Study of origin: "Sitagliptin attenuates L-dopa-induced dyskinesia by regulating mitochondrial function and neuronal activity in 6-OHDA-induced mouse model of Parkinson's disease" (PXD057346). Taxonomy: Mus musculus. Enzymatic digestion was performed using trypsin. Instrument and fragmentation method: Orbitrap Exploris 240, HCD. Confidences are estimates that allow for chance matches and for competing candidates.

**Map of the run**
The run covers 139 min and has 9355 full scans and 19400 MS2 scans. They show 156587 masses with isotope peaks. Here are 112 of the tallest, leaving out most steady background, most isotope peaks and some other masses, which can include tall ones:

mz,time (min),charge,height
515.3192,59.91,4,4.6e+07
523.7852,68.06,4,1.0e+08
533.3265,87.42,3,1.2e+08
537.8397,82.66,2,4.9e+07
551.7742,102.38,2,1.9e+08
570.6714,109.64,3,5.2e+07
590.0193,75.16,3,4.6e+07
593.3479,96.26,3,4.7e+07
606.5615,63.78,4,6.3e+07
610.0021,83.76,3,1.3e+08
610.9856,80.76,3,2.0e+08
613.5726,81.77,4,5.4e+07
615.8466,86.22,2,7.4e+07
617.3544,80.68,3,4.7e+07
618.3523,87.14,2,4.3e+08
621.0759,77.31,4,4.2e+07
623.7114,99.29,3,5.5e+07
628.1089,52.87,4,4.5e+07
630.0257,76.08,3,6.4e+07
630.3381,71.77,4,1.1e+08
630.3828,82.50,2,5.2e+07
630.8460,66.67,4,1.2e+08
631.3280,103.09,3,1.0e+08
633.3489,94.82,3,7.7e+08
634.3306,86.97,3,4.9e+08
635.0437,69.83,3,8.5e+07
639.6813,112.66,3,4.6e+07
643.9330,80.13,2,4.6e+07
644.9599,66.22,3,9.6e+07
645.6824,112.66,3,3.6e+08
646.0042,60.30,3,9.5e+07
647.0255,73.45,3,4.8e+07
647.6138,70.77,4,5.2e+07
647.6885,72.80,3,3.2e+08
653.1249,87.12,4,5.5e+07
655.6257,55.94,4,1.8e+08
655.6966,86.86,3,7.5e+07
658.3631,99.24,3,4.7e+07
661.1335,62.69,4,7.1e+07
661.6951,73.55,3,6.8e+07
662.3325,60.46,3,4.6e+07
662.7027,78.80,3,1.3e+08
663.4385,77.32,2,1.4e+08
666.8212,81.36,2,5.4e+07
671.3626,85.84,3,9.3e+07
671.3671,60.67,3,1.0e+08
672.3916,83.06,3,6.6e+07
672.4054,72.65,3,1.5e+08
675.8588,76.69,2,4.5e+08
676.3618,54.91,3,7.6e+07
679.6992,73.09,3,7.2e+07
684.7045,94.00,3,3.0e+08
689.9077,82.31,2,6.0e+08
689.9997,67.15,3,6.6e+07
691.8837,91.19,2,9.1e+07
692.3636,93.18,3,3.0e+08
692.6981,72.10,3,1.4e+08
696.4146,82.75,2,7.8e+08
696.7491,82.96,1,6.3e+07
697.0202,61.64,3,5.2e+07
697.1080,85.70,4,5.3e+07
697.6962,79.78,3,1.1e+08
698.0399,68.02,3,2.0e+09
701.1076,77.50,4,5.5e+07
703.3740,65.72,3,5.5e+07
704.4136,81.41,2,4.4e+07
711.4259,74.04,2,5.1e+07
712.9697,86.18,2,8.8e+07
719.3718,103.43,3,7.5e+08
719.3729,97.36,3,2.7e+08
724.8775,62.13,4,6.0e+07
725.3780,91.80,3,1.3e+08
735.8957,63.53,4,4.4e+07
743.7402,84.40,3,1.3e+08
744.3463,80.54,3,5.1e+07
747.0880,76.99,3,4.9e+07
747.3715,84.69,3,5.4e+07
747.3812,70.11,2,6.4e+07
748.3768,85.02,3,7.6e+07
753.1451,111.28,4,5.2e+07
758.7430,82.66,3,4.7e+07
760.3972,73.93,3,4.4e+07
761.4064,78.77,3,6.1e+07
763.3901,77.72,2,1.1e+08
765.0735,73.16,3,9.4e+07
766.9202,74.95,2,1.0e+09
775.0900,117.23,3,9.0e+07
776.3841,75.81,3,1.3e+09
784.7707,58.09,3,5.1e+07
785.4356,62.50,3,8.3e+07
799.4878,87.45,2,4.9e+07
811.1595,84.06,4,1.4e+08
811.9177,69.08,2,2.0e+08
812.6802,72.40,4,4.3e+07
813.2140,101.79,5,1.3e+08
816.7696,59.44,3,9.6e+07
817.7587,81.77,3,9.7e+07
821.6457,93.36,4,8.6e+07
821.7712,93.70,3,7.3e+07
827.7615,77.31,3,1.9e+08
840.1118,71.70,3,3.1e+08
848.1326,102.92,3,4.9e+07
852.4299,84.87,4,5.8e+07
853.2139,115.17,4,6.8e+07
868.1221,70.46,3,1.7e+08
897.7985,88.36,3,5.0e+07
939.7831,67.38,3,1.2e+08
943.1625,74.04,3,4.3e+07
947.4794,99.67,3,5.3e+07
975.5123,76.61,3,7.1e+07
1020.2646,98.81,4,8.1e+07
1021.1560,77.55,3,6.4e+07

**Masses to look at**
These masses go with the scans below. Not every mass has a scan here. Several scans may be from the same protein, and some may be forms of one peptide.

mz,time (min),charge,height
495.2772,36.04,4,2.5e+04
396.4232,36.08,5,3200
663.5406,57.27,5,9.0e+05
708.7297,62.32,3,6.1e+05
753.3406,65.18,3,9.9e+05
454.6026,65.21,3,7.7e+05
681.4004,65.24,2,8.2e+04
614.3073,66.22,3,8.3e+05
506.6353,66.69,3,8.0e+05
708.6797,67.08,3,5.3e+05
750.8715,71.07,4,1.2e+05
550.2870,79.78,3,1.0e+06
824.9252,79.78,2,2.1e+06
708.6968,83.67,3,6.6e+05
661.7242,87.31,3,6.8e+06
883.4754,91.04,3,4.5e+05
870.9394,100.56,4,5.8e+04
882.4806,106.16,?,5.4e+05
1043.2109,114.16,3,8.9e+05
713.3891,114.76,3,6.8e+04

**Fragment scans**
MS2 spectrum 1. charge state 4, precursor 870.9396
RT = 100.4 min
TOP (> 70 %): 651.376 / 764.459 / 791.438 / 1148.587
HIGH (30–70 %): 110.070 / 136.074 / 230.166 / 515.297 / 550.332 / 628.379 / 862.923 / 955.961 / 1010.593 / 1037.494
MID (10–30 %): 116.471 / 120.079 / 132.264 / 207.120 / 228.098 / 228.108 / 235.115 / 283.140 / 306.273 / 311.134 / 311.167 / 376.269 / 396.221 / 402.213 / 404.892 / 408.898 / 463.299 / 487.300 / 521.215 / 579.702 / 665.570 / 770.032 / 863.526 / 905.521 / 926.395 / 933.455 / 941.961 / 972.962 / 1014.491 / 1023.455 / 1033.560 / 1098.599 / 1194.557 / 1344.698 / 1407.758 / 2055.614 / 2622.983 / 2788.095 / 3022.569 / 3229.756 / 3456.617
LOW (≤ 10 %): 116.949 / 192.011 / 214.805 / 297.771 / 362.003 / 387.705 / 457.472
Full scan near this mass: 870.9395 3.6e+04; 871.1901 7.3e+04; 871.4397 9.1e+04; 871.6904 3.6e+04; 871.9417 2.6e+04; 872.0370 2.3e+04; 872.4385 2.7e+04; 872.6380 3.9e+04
Candidates, best first:
1. [+229.1629]-N[+0.9840]GILYLEDPVNHEWYPHYFVLTSSK[+229.1629] [strong, 95%]
Protein: 1-phosphatidylinositol 4,5-bisphosphate phosphodiesterase gamma-1 (Plcg1, Q62077)
Marked peaks: 651.376 (y(4)+) | 791.438 (b(5)+) | 764.459 (y(5)+) | 1148.587 (b(8)+) | 862.923 (b(13)++) | 955.961 (b(14)++) | 628.379 (b(4)+) | 136.074 (immonium Y) | 515.297 (b(3)+) | 110.070 (immonium H) | 1037.494 (b(15)++) | 550.332 (y(3)+) | 1010.593 (y(7)+) | 230.166 (cleaved tag) | 376.269 (y(1)+) | 1033.560 (b(7)+) | 770.032 (b(17)+++) | 487.300 (a(3)+) | 207.120 (int PH-CO) | 863.526 (y(6)+) | 463.299 (y(2)+) | 235.115 (int PH) | 1407.758 (y(10)+) | 283.140 (int YF-CO) | 120.079 (immonium F) | 521.215 (int YLED) | 1344.698 (b(10)+) | 311.134 (int YF) | 311.167 (int PVN) | 402.213 (b(2)+)

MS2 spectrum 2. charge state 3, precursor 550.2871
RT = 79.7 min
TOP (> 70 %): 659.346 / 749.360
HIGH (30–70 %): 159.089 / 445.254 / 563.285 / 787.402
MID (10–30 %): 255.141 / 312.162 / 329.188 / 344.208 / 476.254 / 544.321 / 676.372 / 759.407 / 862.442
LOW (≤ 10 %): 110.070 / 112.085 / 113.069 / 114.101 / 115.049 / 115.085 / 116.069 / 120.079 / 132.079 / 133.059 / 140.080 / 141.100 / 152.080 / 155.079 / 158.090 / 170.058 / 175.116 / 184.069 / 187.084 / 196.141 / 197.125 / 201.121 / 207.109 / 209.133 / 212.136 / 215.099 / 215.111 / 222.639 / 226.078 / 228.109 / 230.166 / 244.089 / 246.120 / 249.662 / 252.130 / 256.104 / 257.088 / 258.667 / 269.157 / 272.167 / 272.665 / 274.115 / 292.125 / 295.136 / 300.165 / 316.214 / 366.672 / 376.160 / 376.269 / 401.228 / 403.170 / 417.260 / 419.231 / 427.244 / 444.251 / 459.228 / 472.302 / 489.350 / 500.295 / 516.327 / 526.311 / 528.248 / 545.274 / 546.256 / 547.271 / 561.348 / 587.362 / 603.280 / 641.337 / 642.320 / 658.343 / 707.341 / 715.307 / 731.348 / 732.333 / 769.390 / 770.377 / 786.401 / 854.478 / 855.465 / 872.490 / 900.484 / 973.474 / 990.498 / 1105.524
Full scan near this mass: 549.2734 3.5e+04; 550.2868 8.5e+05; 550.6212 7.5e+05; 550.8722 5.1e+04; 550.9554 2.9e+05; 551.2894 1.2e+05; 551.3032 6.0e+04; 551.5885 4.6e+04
Candidates, best first:
1. [+229.1629]-NTVDQIWSFGPR [very strong, 99%]
Protein: Elongation factor-like GTPase 1 (Efl1, Q8C0D5)
Marked peaks: 659.346 (b(4)+) | 749.360 (y(6)+) | 159.089 (immonium W) | 787.402 (b(5)+) | 563.285 (y(5)+) | 445.254 (b(2)+) | 544.321 (b(3)+) | 312.162 (y(3)-NH3+) | 476.254 (y(4)+) | 255.141 (y(2)-NH3+) | 759.407 (a(5)+) | 329.188 (y(3)+) | 344.208 (b(1)+) | 862.442 (y(7)+) | 417.260 (a(2)+) | 244.089 (int DQ) | 459.228 (y(4)-NH3+) | 230.166 (cleaved tag) | 120.079 (immonium F) | 900.484 (b(6)+) | 516.327 (a(3)+) | 175.116 (y(1)+) | 731.348 (y(6)-H2O+) | 732.333 (y(6)-NH3+) | 272.167 (y(2)+) | 427.244 (b(2)-H2O+) | 546.256 (y(5)-NH3+) | 158.090 (y(1)-NH3+) | 526.311 (b(3)-H2O+) | 973.474 (y(8)-NH3+) | 872.490 (a(6)+) | 274.115 (int WS) | 769.390 (b(5)-H2O+) | 366.672 (y(6)-NH3++) | 155.079 (int GP) | 545.274 (y(5)-H2O+) | 112.085 (immonium R-NH3) | 256.104 (int WS-H2O) | 642.320 (b(4)-NH3+) | 770.377 (b(5)-NH3+) | 246.120 (int WS-CO) | 1105.524 (y(9)+) | 990.498 (y(8)+) | 300.165 (int IW) | 316.214 (a(1)+) | 215.099 (int VD) | 641.337 (b(4)-H2O+) | 201.121 (int TV) | 292.125 (int SFG)

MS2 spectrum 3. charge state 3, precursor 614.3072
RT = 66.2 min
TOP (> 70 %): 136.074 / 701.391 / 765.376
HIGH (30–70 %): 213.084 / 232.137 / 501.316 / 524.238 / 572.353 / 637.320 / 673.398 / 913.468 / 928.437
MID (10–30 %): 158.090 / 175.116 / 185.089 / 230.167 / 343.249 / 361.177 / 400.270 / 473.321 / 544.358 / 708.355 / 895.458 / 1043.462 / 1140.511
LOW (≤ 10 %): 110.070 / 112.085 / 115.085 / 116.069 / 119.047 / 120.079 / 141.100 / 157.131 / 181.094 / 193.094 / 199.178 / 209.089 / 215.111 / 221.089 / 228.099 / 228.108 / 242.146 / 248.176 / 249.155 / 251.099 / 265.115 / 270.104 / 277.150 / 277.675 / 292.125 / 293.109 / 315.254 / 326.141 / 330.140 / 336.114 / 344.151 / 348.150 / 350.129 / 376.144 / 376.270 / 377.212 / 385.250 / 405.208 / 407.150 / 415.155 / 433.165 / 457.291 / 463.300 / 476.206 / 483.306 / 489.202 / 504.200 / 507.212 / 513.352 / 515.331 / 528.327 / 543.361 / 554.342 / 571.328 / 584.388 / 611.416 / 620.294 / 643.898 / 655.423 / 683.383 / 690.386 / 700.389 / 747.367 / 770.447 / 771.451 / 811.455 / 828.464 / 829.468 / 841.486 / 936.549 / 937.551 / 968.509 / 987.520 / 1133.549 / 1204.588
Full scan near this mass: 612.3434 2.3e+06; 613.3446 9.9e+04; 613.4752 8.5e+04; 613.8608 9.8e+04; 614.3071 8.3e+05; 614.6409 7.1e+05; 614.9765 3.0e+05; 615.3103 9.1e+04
Candidates, best first:
1. [+229.1629]-IGTAEPDYGALYEGR [very strong, 99%]
Protein: 1-phosphatidylinositol 4,5-bisphosphate phosphodiesterase gamma-1 (Plcg1, Q62077)
Marked peaks: 136.074 (immonium Y) | 701.391 (b(5)+) | 765.376 (y(7)+) | 572.353 (b(4)+) | 913.468 (b(7)+) | 524.238 (y(4)+) | 928.437 (y(8)+) | 213.084 (int PD) | 501.316 (b(3)+) | 673.398 (a(5)+) | 637.320 (y(5)+) | 232.137 (y(2)+) | 1043.462 (y(9)+) | 230.167 (cleaved tag) | 708.355 (y(6)+) | 544.358 (a(4)+) | 175.116 (y(1)+) | 185.089 (int PD-CO) | 343.249 (b(1)+) | 895.458 (b(7)-H2O+) | 400.270 (b(2)+) | 361.177 (y(3)+) | 1140.511 (y(10)+) | 473.321 (a(3)+) | 158.090 (y(1)-NH3+) | 315.254 (a(1)+) | 483.306 (b(3)-H2O+) | 215.111 (y(2)-NH3+) | 221.089 (int YG) | 507.212 (y(4)-NH3+) | 292.125 (int YGA) | 242.146 (int GAL) | 293.109 (int YE) | 265.115 (int YE-CO) | 249.155 (int LY-CO) | 112.085 (immonium R-NH3) | 554.342 (b(4)-H2O+) | 433.165 (int PDYG) | 376.144 (int PDY) | 277.150 (int LY) | 344.151 (y(3)-NH3+) | 1133.549 (b(9)+) | 407.150 (int DYGA) | 683.383 (b(5)-H2O+) | 336.114 (int DYG) | 1204.588 (b(10)+) | 193.094 (int YG-CO) | 747.367 (y(7)-H2O+) | 620.294 (y(5)-NH3+) | 504.200 (int PDYGA) | 181.094 (y(3)++) | 405.208 (int YGAL) | 350.129 (int YEG)

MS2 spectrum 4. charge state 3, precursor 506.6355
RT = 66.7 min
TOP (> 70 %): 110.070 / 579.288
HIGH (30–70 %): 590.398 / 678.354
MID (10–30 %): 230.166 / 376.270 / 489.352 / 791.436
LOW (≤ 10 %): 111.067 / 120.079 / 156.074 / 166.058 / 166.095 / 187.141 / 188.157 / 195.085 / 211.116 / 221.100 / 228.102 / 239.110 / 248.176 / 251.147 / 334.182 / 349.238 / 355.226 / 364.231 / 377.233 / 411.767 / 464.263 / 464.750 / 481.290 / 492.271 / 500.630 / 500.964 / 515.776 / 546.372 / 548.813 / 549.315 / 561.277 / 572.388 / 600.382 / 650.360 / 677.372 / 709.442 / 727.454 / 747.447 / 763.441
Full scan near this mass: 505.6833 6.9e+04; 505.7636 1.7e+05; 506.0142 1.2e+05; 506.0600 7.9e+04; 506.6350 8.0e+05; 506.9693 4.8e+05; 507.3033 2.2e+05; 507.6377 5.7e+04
Candidates, best first:
1. [+229.1629]-FSDVLHTIK[+229.1629] [very strong, 99%]
Protein: 1-phosphatidylinositol 4,5-bisphosphate phosphodiesterase gamma-1 (Plcg1, Q62077)
Marked peaks: 110.070 (immonium H) | 579.288 (b(3)+) | 678.354 (b(4)+) | 590.398 (y(3)+) | 376.270 (y(1)+) | 791.436 (b(5)+) | 489.352 (y(2)+) | 230.166 (cleaved tag) | 355.226 (y(4)-H2O++) | 727.454 (y(4)+) | 763.441 (a(5)+) | 650.360 (a(4)+) | 239.110 (int HT) | 709.442 (y(4)-H2O+) | 377.233 (b(1)+) | 572.388 (y(3)-H2O+) | 464.263 (b(2)+) | 251.147 (int LH) | 364.231 (y(4)++) | 120.079 (immonium F) | 500.964 (prec-H2O+++ isotope) | 500.630 (prec-H2O+++) | 464.750 (b(6)++) | 349.238 (a(1)+) | 411.767 (y(5)-H2O++) | 561.277 (b(3)-H2O+) | 211.116 (int HT-CO) | 221.100 (int HT-H2O)

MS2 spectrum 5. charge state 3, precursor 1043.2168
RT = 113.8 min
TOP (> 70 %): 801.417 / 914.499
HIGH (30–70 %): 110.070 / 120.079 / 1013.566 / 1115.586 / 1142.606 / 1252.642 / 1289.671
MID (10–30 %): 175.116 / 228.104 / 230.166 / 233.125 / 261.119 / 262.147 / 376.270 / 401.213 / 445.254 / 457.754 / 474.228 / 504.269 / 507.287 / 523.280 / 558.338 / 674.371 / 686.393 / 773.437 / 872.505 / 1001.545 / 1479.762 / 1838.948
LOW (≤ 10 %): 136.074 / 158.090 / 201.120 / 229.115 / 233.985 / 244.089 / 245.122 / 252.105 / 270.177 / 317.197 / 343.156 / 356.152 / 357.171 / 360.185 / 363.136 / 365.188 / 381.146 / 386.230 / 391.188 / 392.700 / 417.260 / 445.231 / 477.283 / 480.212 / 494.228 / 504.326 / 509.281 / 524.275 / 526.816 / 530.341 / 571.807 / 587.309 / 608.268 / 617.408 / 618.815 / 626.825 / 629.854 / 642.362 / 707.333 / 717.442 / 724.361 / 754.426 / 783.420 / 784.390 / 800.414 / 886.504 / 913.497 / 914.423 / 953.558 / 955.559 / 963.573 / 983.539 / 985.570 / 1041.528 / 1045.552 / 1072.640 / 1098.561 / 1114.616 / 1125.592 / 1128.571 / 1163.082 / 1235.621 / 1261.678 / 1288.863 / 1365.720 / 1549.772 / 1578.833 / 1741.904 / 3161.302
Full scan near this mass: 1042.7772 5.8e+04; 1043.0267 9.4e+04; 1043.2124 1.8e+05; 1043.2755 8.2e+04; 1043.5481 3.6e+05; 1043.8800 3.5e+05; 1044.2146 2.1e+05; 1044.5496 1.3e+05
Candidates, best first:
1. [+229.1629]-SQLQDLVEFPYVNLHNEVVGIIESR [very strong, 99%]
Protein: Nuclear pore complex protein Nup160 (Nup160, Q9Z0W3)
Marked peaks: 801.417 (b(5)+) | 914.499 (b(6)+) | 1142.606 (b(8)+) | 1115.586 (y(10)+) | 1013.566 (b(7)+) | 110.070 (immonium H) | 1252.642 (y(11)+) | 120.079 (immonium F) | 1289.671 (b(9)+) | 262.147 (y(2)+) | 773.437 (y(7)+) | 230.166 (cleaved tag) | 674.371 (y(6)+) | 1001.545 (y(9)+) | 872.505 (y(8)+) | 558.338 (b(3)+) | 445.254 (b(2)+) | 1479.762 (y(13)+) | 233.125 (int PY-CO) | 686.393 (b(4)+) | 261.119 (int PY) | 1838.948 (y(16)+) | 474.228 (int PYVN) | 504.269 (y(4)+) | 175.116 (y(1)+) | 229.115 (int DL) | 1365.720 (y(12)+) | 626.825 (y(11)++) | 1098.561 (y(10)-NH3+) | 1578.833 (y(14)+) | 317.197 (b(1)+) | 244.089 (int QD) | 136.074 (immonium Y) | 886.504 (a(6)+) | 985.570 (a(7)+) | 343.156 (int NEV) | 360.185 (int PYV) | 983.539 (y(9)-H2O+) | 381.146 (int HNE) | 252.105 (int HN) | 587.309 (int PYVNL) | 530.341 (a(3)+) | 391.188 (y(3)+) | 363.136 (int HNE-H2O) | 201.120 (int DL-CO) | 158.090 (y(1)-NH3+) | 784.390 (b(5)-NH3+) | 480.212 (int HNEV) | 724.361 (int PYVNLH) | 1261.678 (a(9)+) | 245.122 (y(2)-NH3+) | 494.228 (int LHNE) | 365.188 (int NLH) | 1114.616 (a(8)+) | 1741.904 (y(15)+) | 270.177 (int VGI) | 1235.621 (y(11)-NH3+) | 417.260 (a(2)+) | 1549.772 (b(11)+) | 357.171 (int LQD)

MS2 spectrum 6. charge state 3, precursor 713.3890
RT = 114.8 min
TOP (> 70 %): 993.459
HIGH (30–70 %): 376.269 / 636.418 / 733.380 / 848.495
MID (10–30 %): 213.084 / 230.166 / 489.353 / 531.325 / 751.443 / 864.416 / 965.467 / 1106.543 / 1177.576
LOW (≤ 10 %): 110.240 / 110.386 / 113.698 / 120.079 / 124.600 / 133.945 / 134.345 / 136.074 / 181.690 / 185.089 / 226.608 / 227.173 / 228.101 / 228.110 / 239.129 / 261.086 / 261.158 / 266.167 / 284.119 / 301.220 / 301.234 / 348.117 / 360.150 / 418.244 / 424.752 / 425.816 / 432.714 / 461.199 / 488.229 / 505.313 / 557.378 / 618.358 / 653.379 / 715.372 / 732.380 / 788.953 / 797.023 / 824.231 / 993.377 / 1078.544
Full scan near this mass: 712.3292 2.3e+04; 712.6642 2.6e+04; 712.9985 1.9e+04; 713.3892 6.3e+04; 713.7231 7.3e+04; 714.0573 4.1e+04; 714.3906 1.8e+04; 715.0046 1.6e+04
Candidates, best first:
1. [+229.1629]-TSISDMELALPDFLK[+229.1629] [very strong, 99%]
Protein: Cartilage-associated protein (Crtap, Q9CYD3)
Marked peaks: 993.459 (b(7)+) | 733.380 (b(5)+) | 848.495 (y(5)+) | 376.269 (y(1)+) | 636.418 (y(3)+) | 864.416 (b(6)+) | 489.353 (y(2)+) | 213.084 (int PD) | 230.166 (cleaved tag) | 1177.576 (b(9)+) | 1106.543 (b(8)+) | 751.443 (y(4)+) | 531.325 (b(3)+) | 965.467 (a(7)+) | 185.089 (int PD-CO) | 120.079 (immonium F) | 618.358 (b(4)+) | 360.150 (int PDF) | 424.752 (y(5)++) | 261.086 (int ME) | 1078.544 (a(8)+) | 715.372 (b(5)-H2O+) | 418.244 (b(2)+) | 261.158 (int FL)

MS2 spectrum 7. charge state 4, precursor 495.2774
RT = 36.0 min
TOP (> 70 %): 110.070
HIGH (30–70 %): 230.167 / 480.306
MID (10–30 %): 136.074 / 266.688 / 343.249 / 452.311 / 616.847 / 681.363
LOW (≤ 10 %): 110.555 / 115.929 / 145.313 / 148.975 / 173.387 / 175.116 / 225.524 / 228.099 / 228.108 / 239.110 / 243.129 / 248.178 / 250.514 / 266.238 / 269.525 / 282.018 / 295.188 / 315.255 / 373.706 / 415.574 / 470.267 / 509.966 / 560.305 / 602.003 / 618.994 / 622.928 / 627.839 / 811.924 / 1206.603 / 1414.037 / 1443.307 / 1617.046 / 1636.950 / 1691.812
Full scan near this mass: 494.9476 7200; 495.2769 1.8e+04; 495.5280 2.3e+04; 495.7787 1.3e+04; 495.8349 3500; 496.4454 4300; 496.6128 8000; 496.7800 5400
Candidates, best first:
1. [+229.1629]-LHHELETVEEK[+229.1629]R [very strong, 99%]
Protein: Microtubule cross-linking factor 1 (Mtcl1, Q3UHU5)
Marked peaks: 110.070 (immonium H) | 480.306 (b(2)+) | 230.167 (cleaved tag) | 681.363 (y(9)++) | 343.249 (b(1)+) | 616.847 (y(8)++) | 452.311 (a(2)+) | 266.688 (y(2)++) | 560.305 (y(7)++) | 175.116 (y(1)+) | 315.255 (a(1)+) | 373.706 (b(4)++) | 243.129 (int EL)

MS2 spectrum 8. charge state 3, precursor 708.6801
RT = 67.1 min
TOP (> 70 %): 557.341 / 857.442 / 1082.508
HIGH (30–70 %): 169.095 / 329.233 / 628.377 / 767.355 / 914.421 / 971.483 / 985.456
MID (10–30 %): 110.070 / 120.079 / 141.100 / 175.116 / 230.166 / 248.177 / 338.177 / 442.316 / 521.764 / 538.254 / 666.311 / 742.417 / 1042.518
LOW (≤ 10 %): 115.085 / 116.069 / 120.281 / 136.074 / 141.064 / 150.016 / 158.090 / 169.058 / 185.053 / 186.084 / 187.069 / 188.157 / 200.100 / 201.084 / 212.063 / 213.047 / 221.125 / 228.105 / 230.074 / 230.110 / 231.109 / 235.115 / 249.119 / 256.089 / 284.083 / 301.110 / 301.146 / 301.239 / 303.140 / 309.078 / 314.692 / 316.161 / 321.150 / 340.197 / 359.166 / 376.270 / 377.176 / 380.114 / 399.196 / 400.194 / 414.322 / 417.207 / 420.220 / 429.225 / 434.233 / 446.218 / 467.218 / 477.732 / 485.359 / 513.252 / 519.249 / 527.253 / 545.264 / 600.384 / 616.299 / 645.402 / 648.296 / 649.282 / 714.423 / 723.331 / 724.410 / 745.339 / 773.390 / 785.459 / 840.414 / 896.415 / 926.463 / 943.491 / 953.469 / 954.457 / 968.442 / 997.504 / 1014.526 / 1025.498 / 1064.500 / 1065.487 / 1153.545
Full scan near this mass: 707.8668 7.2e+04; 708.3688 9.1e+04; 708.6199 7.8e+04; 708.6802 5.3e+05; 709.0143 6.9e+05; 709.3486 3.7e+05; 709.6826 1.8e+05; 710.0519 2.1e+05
Candidates, best first:
1. [+229.1629]-VLDANDNAPAFTQAEYR [very strong, 99%]
Protein: Protocadherin gamma A2 (Pcdhga2, Q91XY6)
Marked peaks: 557.341 (b(3)+) | 1082.508 (y(9)+) | 857.442 (b(6)+) | 628.377 (b(4)+) | 985.456 (y(8)+) | 767.355 (y(6)+) | 169.095 (int AP) | 971.483 (b(7)+) | 914.421 (y(7)+) | 329.233 (b(1)+) | 742.417 (b(5)+) | 141.100 (int AP-CO) | 442.316 (b(2)+) | 338.177 (y(2)+) | 230.166 (cleaved tag) | 175.116 (y(1)+) | 120.079 (immonium F) | 538.254 (y(4)+) | 666.311 (y(5)+) | 1042.518 (b(8)+) | 230.074 (int ND) | 136.074 (immonium Y) | 158.090 (y(1)-NH3+) | 301.239 (a(1)+) | 316.161 (int PAF) | 1014.526 (a(8)+) | 649.282 (y(5)-NH3+) | 321.150 (y(2)-NH3+) | 943.491 (a(7)+) | 1065.487 (y(9)-NH3+) | 724.410 (b(5)-H2O+) | 954.457 (b(7)-NH3+) | 467.218 (y(3)+) | 186.084 (int AN) | 714.423 (a(5)+) | 1064.500 (y(9)-H2O+) | 616.299 (int PAFTQA) | 230.110 (int TQ) | 840.414 (b(6)-NH3+) | 1025.498 (b(8)-NH3+) | 301.110 (int DAN) | 1153.545 (y(10)+) | 414.322 (a(2)+) | 301.146 (int TQA) | 648.296 (y(5)-H2O+) | 896.415 (y(7)-H2O+) | 417.207 (int PAFT) | 201.084 (int AE) | 359.166 (int FTQ-H2O) | 187.069 (int DA) | 953.469 (b(7)-H2O+) | 200.100 (int QA) | 221.125 (int FT-CO) | 545.264 (int PAFTQ) | 600.384 (a(4)+) | 377.176 (int FTQ) | 249.119 (int FT) | 231.109 (int FT-H2O)

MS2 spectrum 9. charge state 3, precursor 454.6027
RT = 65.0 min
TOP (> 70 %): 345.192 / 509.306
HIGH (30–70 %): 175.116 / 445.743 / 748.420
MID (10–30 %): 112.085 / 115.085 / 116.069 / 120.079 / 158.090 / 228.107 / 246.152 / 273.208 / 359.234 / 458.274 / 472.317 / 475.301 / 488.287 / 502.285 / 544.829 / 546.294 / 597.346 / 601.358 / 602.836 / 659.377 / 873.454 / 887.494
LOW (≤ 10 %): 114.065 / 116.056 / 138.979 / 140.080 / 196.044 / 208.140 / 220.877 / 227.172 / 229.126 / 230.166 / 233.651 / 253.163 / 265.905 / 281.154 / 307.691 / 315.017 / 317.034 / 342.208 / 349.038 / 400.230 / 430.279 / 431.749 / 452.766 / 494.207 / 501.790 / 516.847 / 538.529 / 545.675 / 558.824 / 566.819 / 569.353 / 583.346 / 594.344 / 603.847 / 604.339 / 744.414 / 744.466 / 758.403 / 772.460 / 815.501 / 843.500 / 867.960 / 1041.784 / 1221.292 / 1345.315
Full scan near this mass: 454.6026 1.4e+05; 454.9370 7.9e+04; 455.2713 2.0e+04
Candidates, best first:
1. [+229.1629]-DIRFELLAR [very strong, 99%]
Protein: 26S proteasome regulatory subunit 7 (Psmc2, P46471)
Marked peaks: 509.306 (y(8)++) | 345.192 (b(1)+) | 175.116 (y(1)+) | 445.743 (b(5)++) | 748.420 (y(6)+) | 120.079 (immonium F) | 472.317 (y(4)+) | 601.358 (y(5)+) | 597.346 (b(3)-NH3+) | 359.234 (y(3)+) | 887.494 (y(7)-NH3+) | 458.274 (b(2)+) | 158.090 (y(1)-NH3+) | 502.285 (b(6)++) | 112.085 (immonium R-NH3) | 546.294 (int IRFE) | 873.454 (b(5)-NH3+) | 246.152 (y(2)+) | 230.166 (cleaved tag) | 229.126 (y(2)-NH3+) | 558.824 (b(7)++) | 744.414 (b(4)-NH3+) | 307.691 (b(3)++) | 342.208 (y(3)-NH3+) | 430.279 (a(2)+) | 452.766 (y(7)++) | 594.344 (b(8)++) | 583.346 (y(5)-H2O+) | 227.172 (int LL)

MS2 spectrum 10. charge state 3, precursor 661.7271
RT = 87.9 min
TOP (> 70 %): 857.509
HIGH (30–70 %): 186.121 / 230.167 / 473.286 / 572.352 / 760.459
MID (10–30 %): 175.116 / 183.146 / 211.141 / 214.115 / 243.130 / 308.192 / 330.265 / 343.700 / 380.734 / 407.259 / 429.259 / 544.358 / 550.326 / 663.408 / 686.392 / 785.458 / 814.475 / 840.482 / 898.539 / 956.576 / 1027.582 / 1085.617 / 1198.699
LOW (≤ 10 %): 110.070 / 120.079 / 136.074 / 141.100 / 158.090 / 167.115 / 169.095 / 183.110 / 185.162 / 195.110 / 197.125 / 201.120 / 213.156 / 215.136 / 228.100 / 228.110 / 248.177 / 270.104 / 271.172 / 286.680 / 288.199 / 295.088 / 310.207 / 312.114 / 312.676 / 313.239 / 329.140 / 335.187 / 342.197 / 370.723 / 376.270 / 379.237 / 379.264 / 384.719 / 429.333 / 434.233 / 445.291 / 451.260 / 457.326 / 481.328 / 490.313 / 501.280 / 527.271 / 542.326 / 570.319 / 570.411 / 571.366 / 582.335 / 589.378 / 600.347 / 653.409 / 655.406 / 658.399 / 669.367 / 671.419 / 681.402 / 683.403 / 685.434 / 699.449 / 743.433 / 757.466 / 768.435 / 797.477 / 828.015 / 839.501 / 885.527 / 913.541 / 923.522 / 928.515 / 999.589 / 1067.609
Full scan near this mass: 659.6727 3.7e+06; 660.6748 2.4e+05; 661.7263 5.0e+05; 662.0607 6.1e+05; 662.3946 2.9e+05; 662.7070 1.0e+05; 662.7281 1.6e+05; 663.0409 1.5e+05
Candidates, best first: no reliable match

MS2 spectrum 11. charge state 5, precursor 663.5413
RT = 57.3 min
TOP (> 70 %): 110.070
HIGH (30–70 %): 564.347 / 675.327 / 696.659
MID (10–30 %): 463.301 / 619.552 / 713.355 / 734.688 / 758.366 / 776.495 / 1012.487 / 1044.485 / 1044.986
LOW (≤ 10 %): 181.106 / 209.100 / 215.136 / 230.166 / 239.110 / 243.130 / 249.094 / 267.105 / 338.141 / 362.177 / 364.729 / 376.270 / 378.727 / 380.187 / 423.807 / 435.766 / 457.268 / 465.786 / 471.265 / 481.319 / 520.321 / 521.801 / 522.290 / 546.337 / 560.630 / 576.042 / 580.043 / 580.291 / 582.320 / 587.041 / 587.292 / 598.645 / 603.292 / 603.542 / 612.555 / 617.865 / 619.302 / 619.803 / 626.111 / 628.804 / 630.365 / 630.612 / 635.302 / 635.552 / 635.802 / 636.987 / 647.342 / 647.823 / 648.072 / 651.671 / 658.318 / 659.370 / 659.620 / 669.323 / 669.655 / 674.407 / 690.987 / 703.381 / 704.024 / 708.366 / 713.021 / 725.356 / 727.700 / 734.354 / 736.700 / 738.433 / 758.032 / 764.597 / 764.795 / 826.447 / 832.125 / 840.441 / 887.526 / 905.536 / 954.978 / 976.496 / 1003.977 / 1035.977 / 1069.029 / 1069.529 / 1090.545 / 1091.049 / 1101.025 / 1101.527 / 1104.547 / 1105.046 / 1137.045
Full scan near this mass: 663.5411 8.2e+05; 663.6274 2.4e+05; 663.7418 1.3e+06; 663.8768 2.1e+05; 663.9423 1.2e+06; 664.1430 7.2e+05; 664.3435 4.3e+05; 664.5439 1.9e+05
Candidates, best first:
1. [+229.1629]-RLQEANM[+15.9949]RLEQENDDLAHELVTSK[+229.1629] [strong, 90%]
Protein: Rab GTPase-activating protein 1 (Rabgap1, A2AWA9)
Marked peaks: 110.070 (immonium H) | 564.347 (y(3)+) | 696.659 (b(15)+++) | 1044.986 (b(15)++ isotope) | 776.495 (y(5)+) | 463.301 (y(2)+) | 1044.485 (b(15)++) | 734.688 (b(16)+++ isotope) | 758.366 (b(17)+++ isotope) | 905.536 (y(6)+) | 376.270 (y(1)+) | 230.166 (cleaved tag) | 734.354 (b(16)+++) | 758.032 (b(17)+++) | 267.105 (int HE) | 1101.527 (b(16)++ isotope) | 658.318 (b(14)+++) | 738.433 (b(4)-H2O+) | 1105.046 (y(17)-NH3++) | 362.177 (int HEL-H2O) | 239.110 (int HE-CO) | 1035.977 (b(15)-NH3++) | 1101.025 (b(16)++) | 215.136 (int LE-CO) | 249.094 (int HE-H2O) | 209.100 (int AH) | 181.106 (int AH-CO) | 887.526 (y(6)-H2O+) | 521.801 (y(7)++) | 243.130 (int LE) | 338.141 (int AHE) | 378.727 (b(4)++) | 546.337 (y(3)-H2O+) | 471.265 (b(6)++) | 380.187 (int HEL)

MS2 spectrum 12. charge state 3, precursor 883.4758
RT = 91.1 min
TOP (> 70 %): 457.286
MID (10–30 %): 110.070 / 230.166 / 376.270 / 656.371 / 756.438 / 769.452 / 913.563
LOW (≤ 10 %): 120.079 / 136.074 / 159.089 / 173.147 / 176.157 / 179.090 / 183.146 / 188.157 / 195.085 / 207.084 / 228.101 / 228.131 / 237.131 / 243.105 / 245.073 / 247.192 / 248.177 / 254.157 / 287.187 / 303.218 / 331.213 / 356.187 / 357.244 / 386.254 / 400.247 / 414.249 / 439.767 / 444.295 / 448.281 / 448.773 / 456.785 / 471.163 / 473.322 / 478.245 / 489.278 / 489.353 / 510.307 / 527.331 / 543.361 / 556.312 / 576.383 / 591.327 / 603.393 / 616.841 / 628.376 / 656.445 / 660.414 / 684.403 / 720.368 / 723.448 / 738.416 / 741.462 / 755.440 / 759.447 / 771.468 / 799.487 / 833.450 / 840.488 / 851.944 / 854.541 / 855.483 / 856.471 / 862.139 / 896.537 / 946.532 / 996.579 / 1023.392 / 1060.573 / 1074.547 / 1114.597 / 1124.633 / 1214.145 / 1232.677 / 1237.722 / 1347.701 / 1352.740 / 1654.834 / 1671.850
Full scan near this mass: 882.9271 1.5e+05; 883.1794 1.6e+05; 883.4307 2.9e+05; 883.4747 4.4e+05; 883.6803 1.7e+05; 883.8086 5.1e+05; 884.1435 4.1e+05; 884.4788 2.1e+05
Candidates, best first:
1. [+229.1629]-TM[+15.9949]LELINQLDGFDPRGNIK[+229.1629] [very strong, 99%]
Protein: 26S proteasome regulatory subunit 7 (Psmc2, P46471)
Marked peaks: 457.286 (y(6)++) | 913.563 (y(6)+) | 230.166 (cleaved tag) | 376.270 (y(1)+) | 656.371 (b(4)-CH4SO+) | 769.452 (b(5)-CH4SO+) | 660.414 (y(4)+) | 616.841 (y(9)++) | 720.368 (b(4)+) | 862.139 (prec-CH4SO+++) | 448.773 (y(6)-NH3++) | 120.079 (immonium F) | 331.213 (b(1)+) | 896.537 (y(6)-NH3+) | 489.353 (y(2)+) | 833.450 (b(5)+) | 1671.850 (b(13)-CH4SO+) | 1352.740 (b(10)-CH4SO+) | 527.331 (b(3)-CH4SO+) | 946.532 (b(6)+) | 996.579 (b(7)-CH4SO+) | 799.487 (y(5)-NH3+) | 1124.633 (b(8)-CH4SO+) | 303.218 (a(1)+) | 254.157 (int PR) | 478.245 (b(2)+) | 414.249 (b(2)-CH4SO+) | 1060.573 (b(7)+) | 243.105 (int NQ) | 591.327 (b(3)+) | 851.944 (y(13)++) | 400.247 (y(5)-NH3++) | 603.393 (y(3)+) | 1232.677 (y(9)+) | 1237.722 (b(9)-CH4SO+) | 356.187 (int INQ) | 228.131 (int IN) | 1347.701 (y(10)+)

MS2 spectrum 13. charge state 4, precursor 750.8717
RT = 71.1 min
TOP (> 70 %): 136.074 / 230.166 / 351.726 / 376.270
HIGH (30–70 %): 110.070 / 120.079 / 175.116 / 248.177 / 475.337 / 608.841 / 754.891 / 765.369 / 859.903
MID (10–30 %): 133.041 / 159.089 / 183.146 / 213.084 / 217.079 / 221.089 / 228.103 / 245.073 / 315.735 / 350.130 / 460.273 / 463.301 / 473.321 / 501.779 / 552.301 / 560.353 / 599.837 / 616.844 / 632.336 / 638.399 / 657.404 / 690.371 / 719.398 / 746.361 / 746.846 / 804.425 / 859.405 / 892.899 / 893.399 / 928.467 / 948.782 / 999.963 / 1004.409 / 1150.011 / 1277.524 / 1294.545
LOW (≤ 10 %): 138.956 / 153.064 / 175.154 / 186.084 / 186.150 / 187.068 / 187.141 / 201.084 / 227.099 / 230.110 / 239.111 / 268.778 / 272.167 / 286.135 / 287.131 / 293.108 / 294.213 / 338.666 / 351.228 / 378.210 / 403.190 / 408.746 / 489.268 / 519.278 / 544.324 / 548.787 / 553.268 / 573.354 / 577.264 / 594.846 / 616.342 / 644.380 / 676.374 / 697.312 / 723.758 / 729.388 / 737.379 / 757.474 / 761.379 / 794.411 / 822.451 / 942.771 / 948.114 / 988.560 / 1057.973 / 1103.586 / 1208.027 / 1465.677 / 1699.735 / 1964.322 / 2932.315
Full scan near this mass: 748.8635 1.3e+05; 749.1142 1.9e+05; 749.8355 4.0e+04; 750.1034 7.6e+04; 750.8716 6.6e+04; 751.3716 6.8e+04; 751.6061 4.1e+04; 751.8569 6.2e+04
Candidates, best first:
1. [+229.1629]-K[+229.1629]N[+0.9840]NADTLYEVVC[+57.0215]LESESERER [very strong, 98%]
Protein: Rab GTPase-activating protein 1 (Rabgap1, A2AWA9)
Marked peaks: 136.074 (immonium Y) | 230.166 (cleaved tag) | 351.726 (b(2)++) | 754.891 (b(9)++) | 608.841 (b(7)++) | 175.116 (y(1)+) | 690.371 (b(8)++) | 501.779 (b(5)++) | 1150.011 (y(19)++) | 804.425 (b(10)++) | 1277.524 (y(10)-NH3+) | 599.837 (b(7)-H2O++) | 552.301 (b(6)++) | 893.399 (y(14)++ isotope) | 133.041 (immonium C(cam)) | 1004.409 (y(8)-NH3+) | 746.846 (y(12)++) | 746.361 (prec-H2O++++) | 999.963 (y(16)++) | 1294.545 (y(10)+) | 892.899 (y(14)++) | 294.213 (b(1)++) | 408.746 (b(3)++) | 338.666 (y(5)++) | 403.190 (y(6)++) | 1103.586 (b(6)+) | 287.131 (y(2)-NH3+) | 697.312 (y(11)++)

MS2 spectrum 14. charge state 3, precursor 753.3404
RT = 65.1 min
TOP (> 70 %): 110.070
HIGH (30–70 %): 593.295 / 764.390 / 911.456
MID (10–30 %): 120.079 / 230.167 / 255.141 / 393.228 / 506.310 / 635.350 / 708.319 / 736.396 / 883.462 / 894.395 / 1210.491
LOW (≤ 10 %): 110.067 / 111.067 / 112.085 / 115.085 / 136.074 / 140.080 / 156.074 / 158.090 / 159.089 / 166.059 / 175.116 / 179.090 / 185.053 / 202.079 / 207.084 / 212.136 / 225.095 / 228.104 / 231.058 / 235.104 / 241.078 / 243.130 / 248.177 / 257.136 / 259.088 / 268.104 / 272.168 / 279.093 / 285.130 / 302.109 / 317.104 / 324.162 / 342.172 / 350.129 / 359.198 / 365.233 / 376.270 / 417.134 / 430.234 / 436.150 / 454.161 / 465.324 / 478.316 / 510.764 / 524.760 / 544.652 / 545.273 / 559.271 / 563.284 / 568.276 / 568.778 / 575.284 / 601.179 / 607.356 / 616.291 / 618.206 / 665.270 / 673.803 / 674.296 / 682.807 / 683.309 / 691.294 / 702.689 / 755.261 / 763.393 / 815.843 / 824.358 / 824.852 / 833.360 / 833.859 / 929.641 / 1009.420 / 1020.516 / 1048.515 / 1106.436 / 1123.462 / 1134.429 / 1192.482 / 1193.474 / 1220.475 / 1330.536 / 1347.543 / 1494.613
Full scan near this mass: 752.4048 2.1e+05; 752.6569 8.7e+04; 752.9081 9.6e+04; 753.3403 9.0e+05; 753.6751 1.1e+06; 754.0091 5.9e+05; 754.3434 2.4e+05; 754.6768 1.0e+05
Candidates, best first:
1. [+229.1629]-YIEEFHSNDWDYASPR [very strong, 99%]
Protein: Microtubule cross-linking factor 1 (Mtcl1, Q3UHU5)
Marked peaks: 110.070 (immonium H) | 764.390 (b(4)+) | 593.295 (y(5)+) | 911.456 (b(5)+) | 635.350 (b(3)+) | 120.079 (immonium F) | 1210.491 (y(10)+) | 894.395 (y(7)+) | 736.396 (a(4)+) | 883.462 (a(5)+) | 255.141 (y(2)-NH3+) | 393.228 (b(1)+) | 230.167 (cleaved tag) | 506.310 (b(2)+) | 708.319 (y(6)+) | 1123.462 (y(9)+) | 272.168 (y(2)+) | 1009.420 (y(8)+) | 175.116 (y(1)+) | 136.074 (immonium Y) | 430.234 (y(4)+) | 342.172 (y(3)-NH3+) | 285.130 (int FH) | 365.233 (a(1)+) | 607.356 (a(3)+) | 683.309 (b(9)++ isotope) | 159.089 (immonium W) | 682.807 (b(9)++) | 359.198 (y(3)+) | 524.760 (b(6)++) | 1193.474 (y(10)-NH3+) | 824.852 (b(11)-NH3++) | 225.095 (int HS) | 833.859 (b(11)++ isotope) | 1106.436 (y(9)-NH3+) | 158.090 (y(1)-NH3+) | 478.316 (a(2)+) | 568.778 (b(7)++ isotope) | 559.271 (b(7)-H2O++) | 568.276 (b(7)++) | 833.360 (b(11)++) | 1347.543 (y(11)+) | 257.136 (int FH-CO) | 454.161 (int HSND) | 112.085 (immonium R-NH3) | 302.109 (int DW) | 317.104 (int SND) | 1192.482 (y(10)-H2O+) | 674.296 (b(9)-NH3++) | 673.803 (b(9)-H2O++) | 417.134 (int DWD) | 824.358 (b(11)-H2O++) | 665.270 (y(11)-H2O++) | 235.104 (int YA) | 1048.515 (b(6)+) | 243.130 (int IE) | 1330.536 (y(11)-NH3+) | 575.284 (y(5)-H2O+) | 279.093 (int DY) | 691.294 (y(6)-NH3+) | 350.129 (int DYA) | 616.291 (b(8)-H2O++) | 202.079 (int SN) | 241.078 (int EE-H2O) | 207.084 (int HS-H2O) | 1020.516 (a(6)+) | 259.088 (int EE) | 1494.613 (y(12)+)

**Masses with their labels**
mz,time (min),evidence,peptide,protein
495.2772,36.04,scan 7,[+229.1629]-LHHELETVEEK[+229.1629]R,Mtcl1
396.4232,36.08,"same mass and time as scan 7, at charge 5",[+229.1629]-LHHELETVEEK[+229.1629]R,Mtcl1
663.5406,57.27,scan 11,[+229.1629]-RLQEANM[+15.9949]RLEQENDDLAHELVTSK[+229.1629],Rabgap1
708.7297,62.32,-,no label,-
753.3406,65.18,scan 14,[+229.1629]-YIEEFHSNDWDYASPR,Mtcl1
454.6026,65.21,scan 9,[+229.1629]-DIRFELLAR,Psmc2
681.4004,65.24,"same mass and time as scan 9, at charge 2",[+229.1629]-DIRFELLAR,Psmc2
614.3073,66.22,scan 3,[+229.1629]-IGTAEPDYGALYEGR,Plcg1
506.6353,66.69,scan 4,[+229.1629]-FSDVLHTIK[+229.1629],Plcg1
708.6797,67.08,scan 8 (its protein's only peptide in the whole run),[+229.1629]-VLDANDNAPAFTQAEYR,Pcdhga2 (rests on one peptide)
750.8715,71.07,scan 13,[+229.1629]-K[+229.1629]N[+0.9840]NADTLYEVVC[+57.0215]LESESERER,Rabgap1
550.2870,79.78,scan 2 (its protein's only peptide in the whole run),[+229.1629]-NTVDQIWSFGPR,Efl1 (rests on one peptide)
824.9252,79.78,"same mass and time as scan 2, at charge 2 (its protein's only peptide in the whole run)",[+229.1629]-NTVDQIWSFGPR,Efl1 (rests on one peptide)
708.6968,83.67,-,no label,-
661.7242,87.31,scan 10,no label,-
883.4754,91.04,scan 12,[+229.1629]-TM[+15.9949]LELINQLDGFDPRGNIK[+229.1629],Psmc2
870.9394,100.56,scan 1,[+229.1629]-N[+0.9840]GILYLEDPVNHEWYPHYFVLTSSK[+229.1629],Plcg1
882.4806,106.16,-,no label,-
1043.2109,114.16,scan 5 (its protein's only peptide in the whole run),[+229.1629]-SQLQDLVEFPYVNLHNEVVGIIESR,Nup160 (rests on one peptide)
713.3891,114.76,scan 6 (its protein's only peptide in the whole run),[+229.1629]-TSISDMELALPDFLK[+229.1629],Crtap (rests on one peptide)

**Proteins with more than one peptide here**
- Scans 1, 3 and 4: 3 peptides of 1-phosphatidylinositol 4,5-bisphosphate phosphodiesterase gamma-1 (Plcg1, Q62077). These scans cover residues 390-398, 492-516 and 764-778 of its 1302 residues.
- Scans 7 and 14: 2 peptides of Microtubule cross-linking factor 1 (Mtcl1, Q3UHU5). These scans cover residues 427-438 and 1413-1428 of its 1945 residues.
- Scans 9 and 12: 2 peptides of 26S proteasome regulatory subunit 7 (Psmc2, P46471). These scans cover residues 298-316 and 367-375 of its 433 residues.
- Scans 11 and 13: 2 peptides of Rab GTPase-activating protein 1 (Rabgap1, A2AWA9). These scans cover residues 460-480 and 839-862 of its 1064 residues.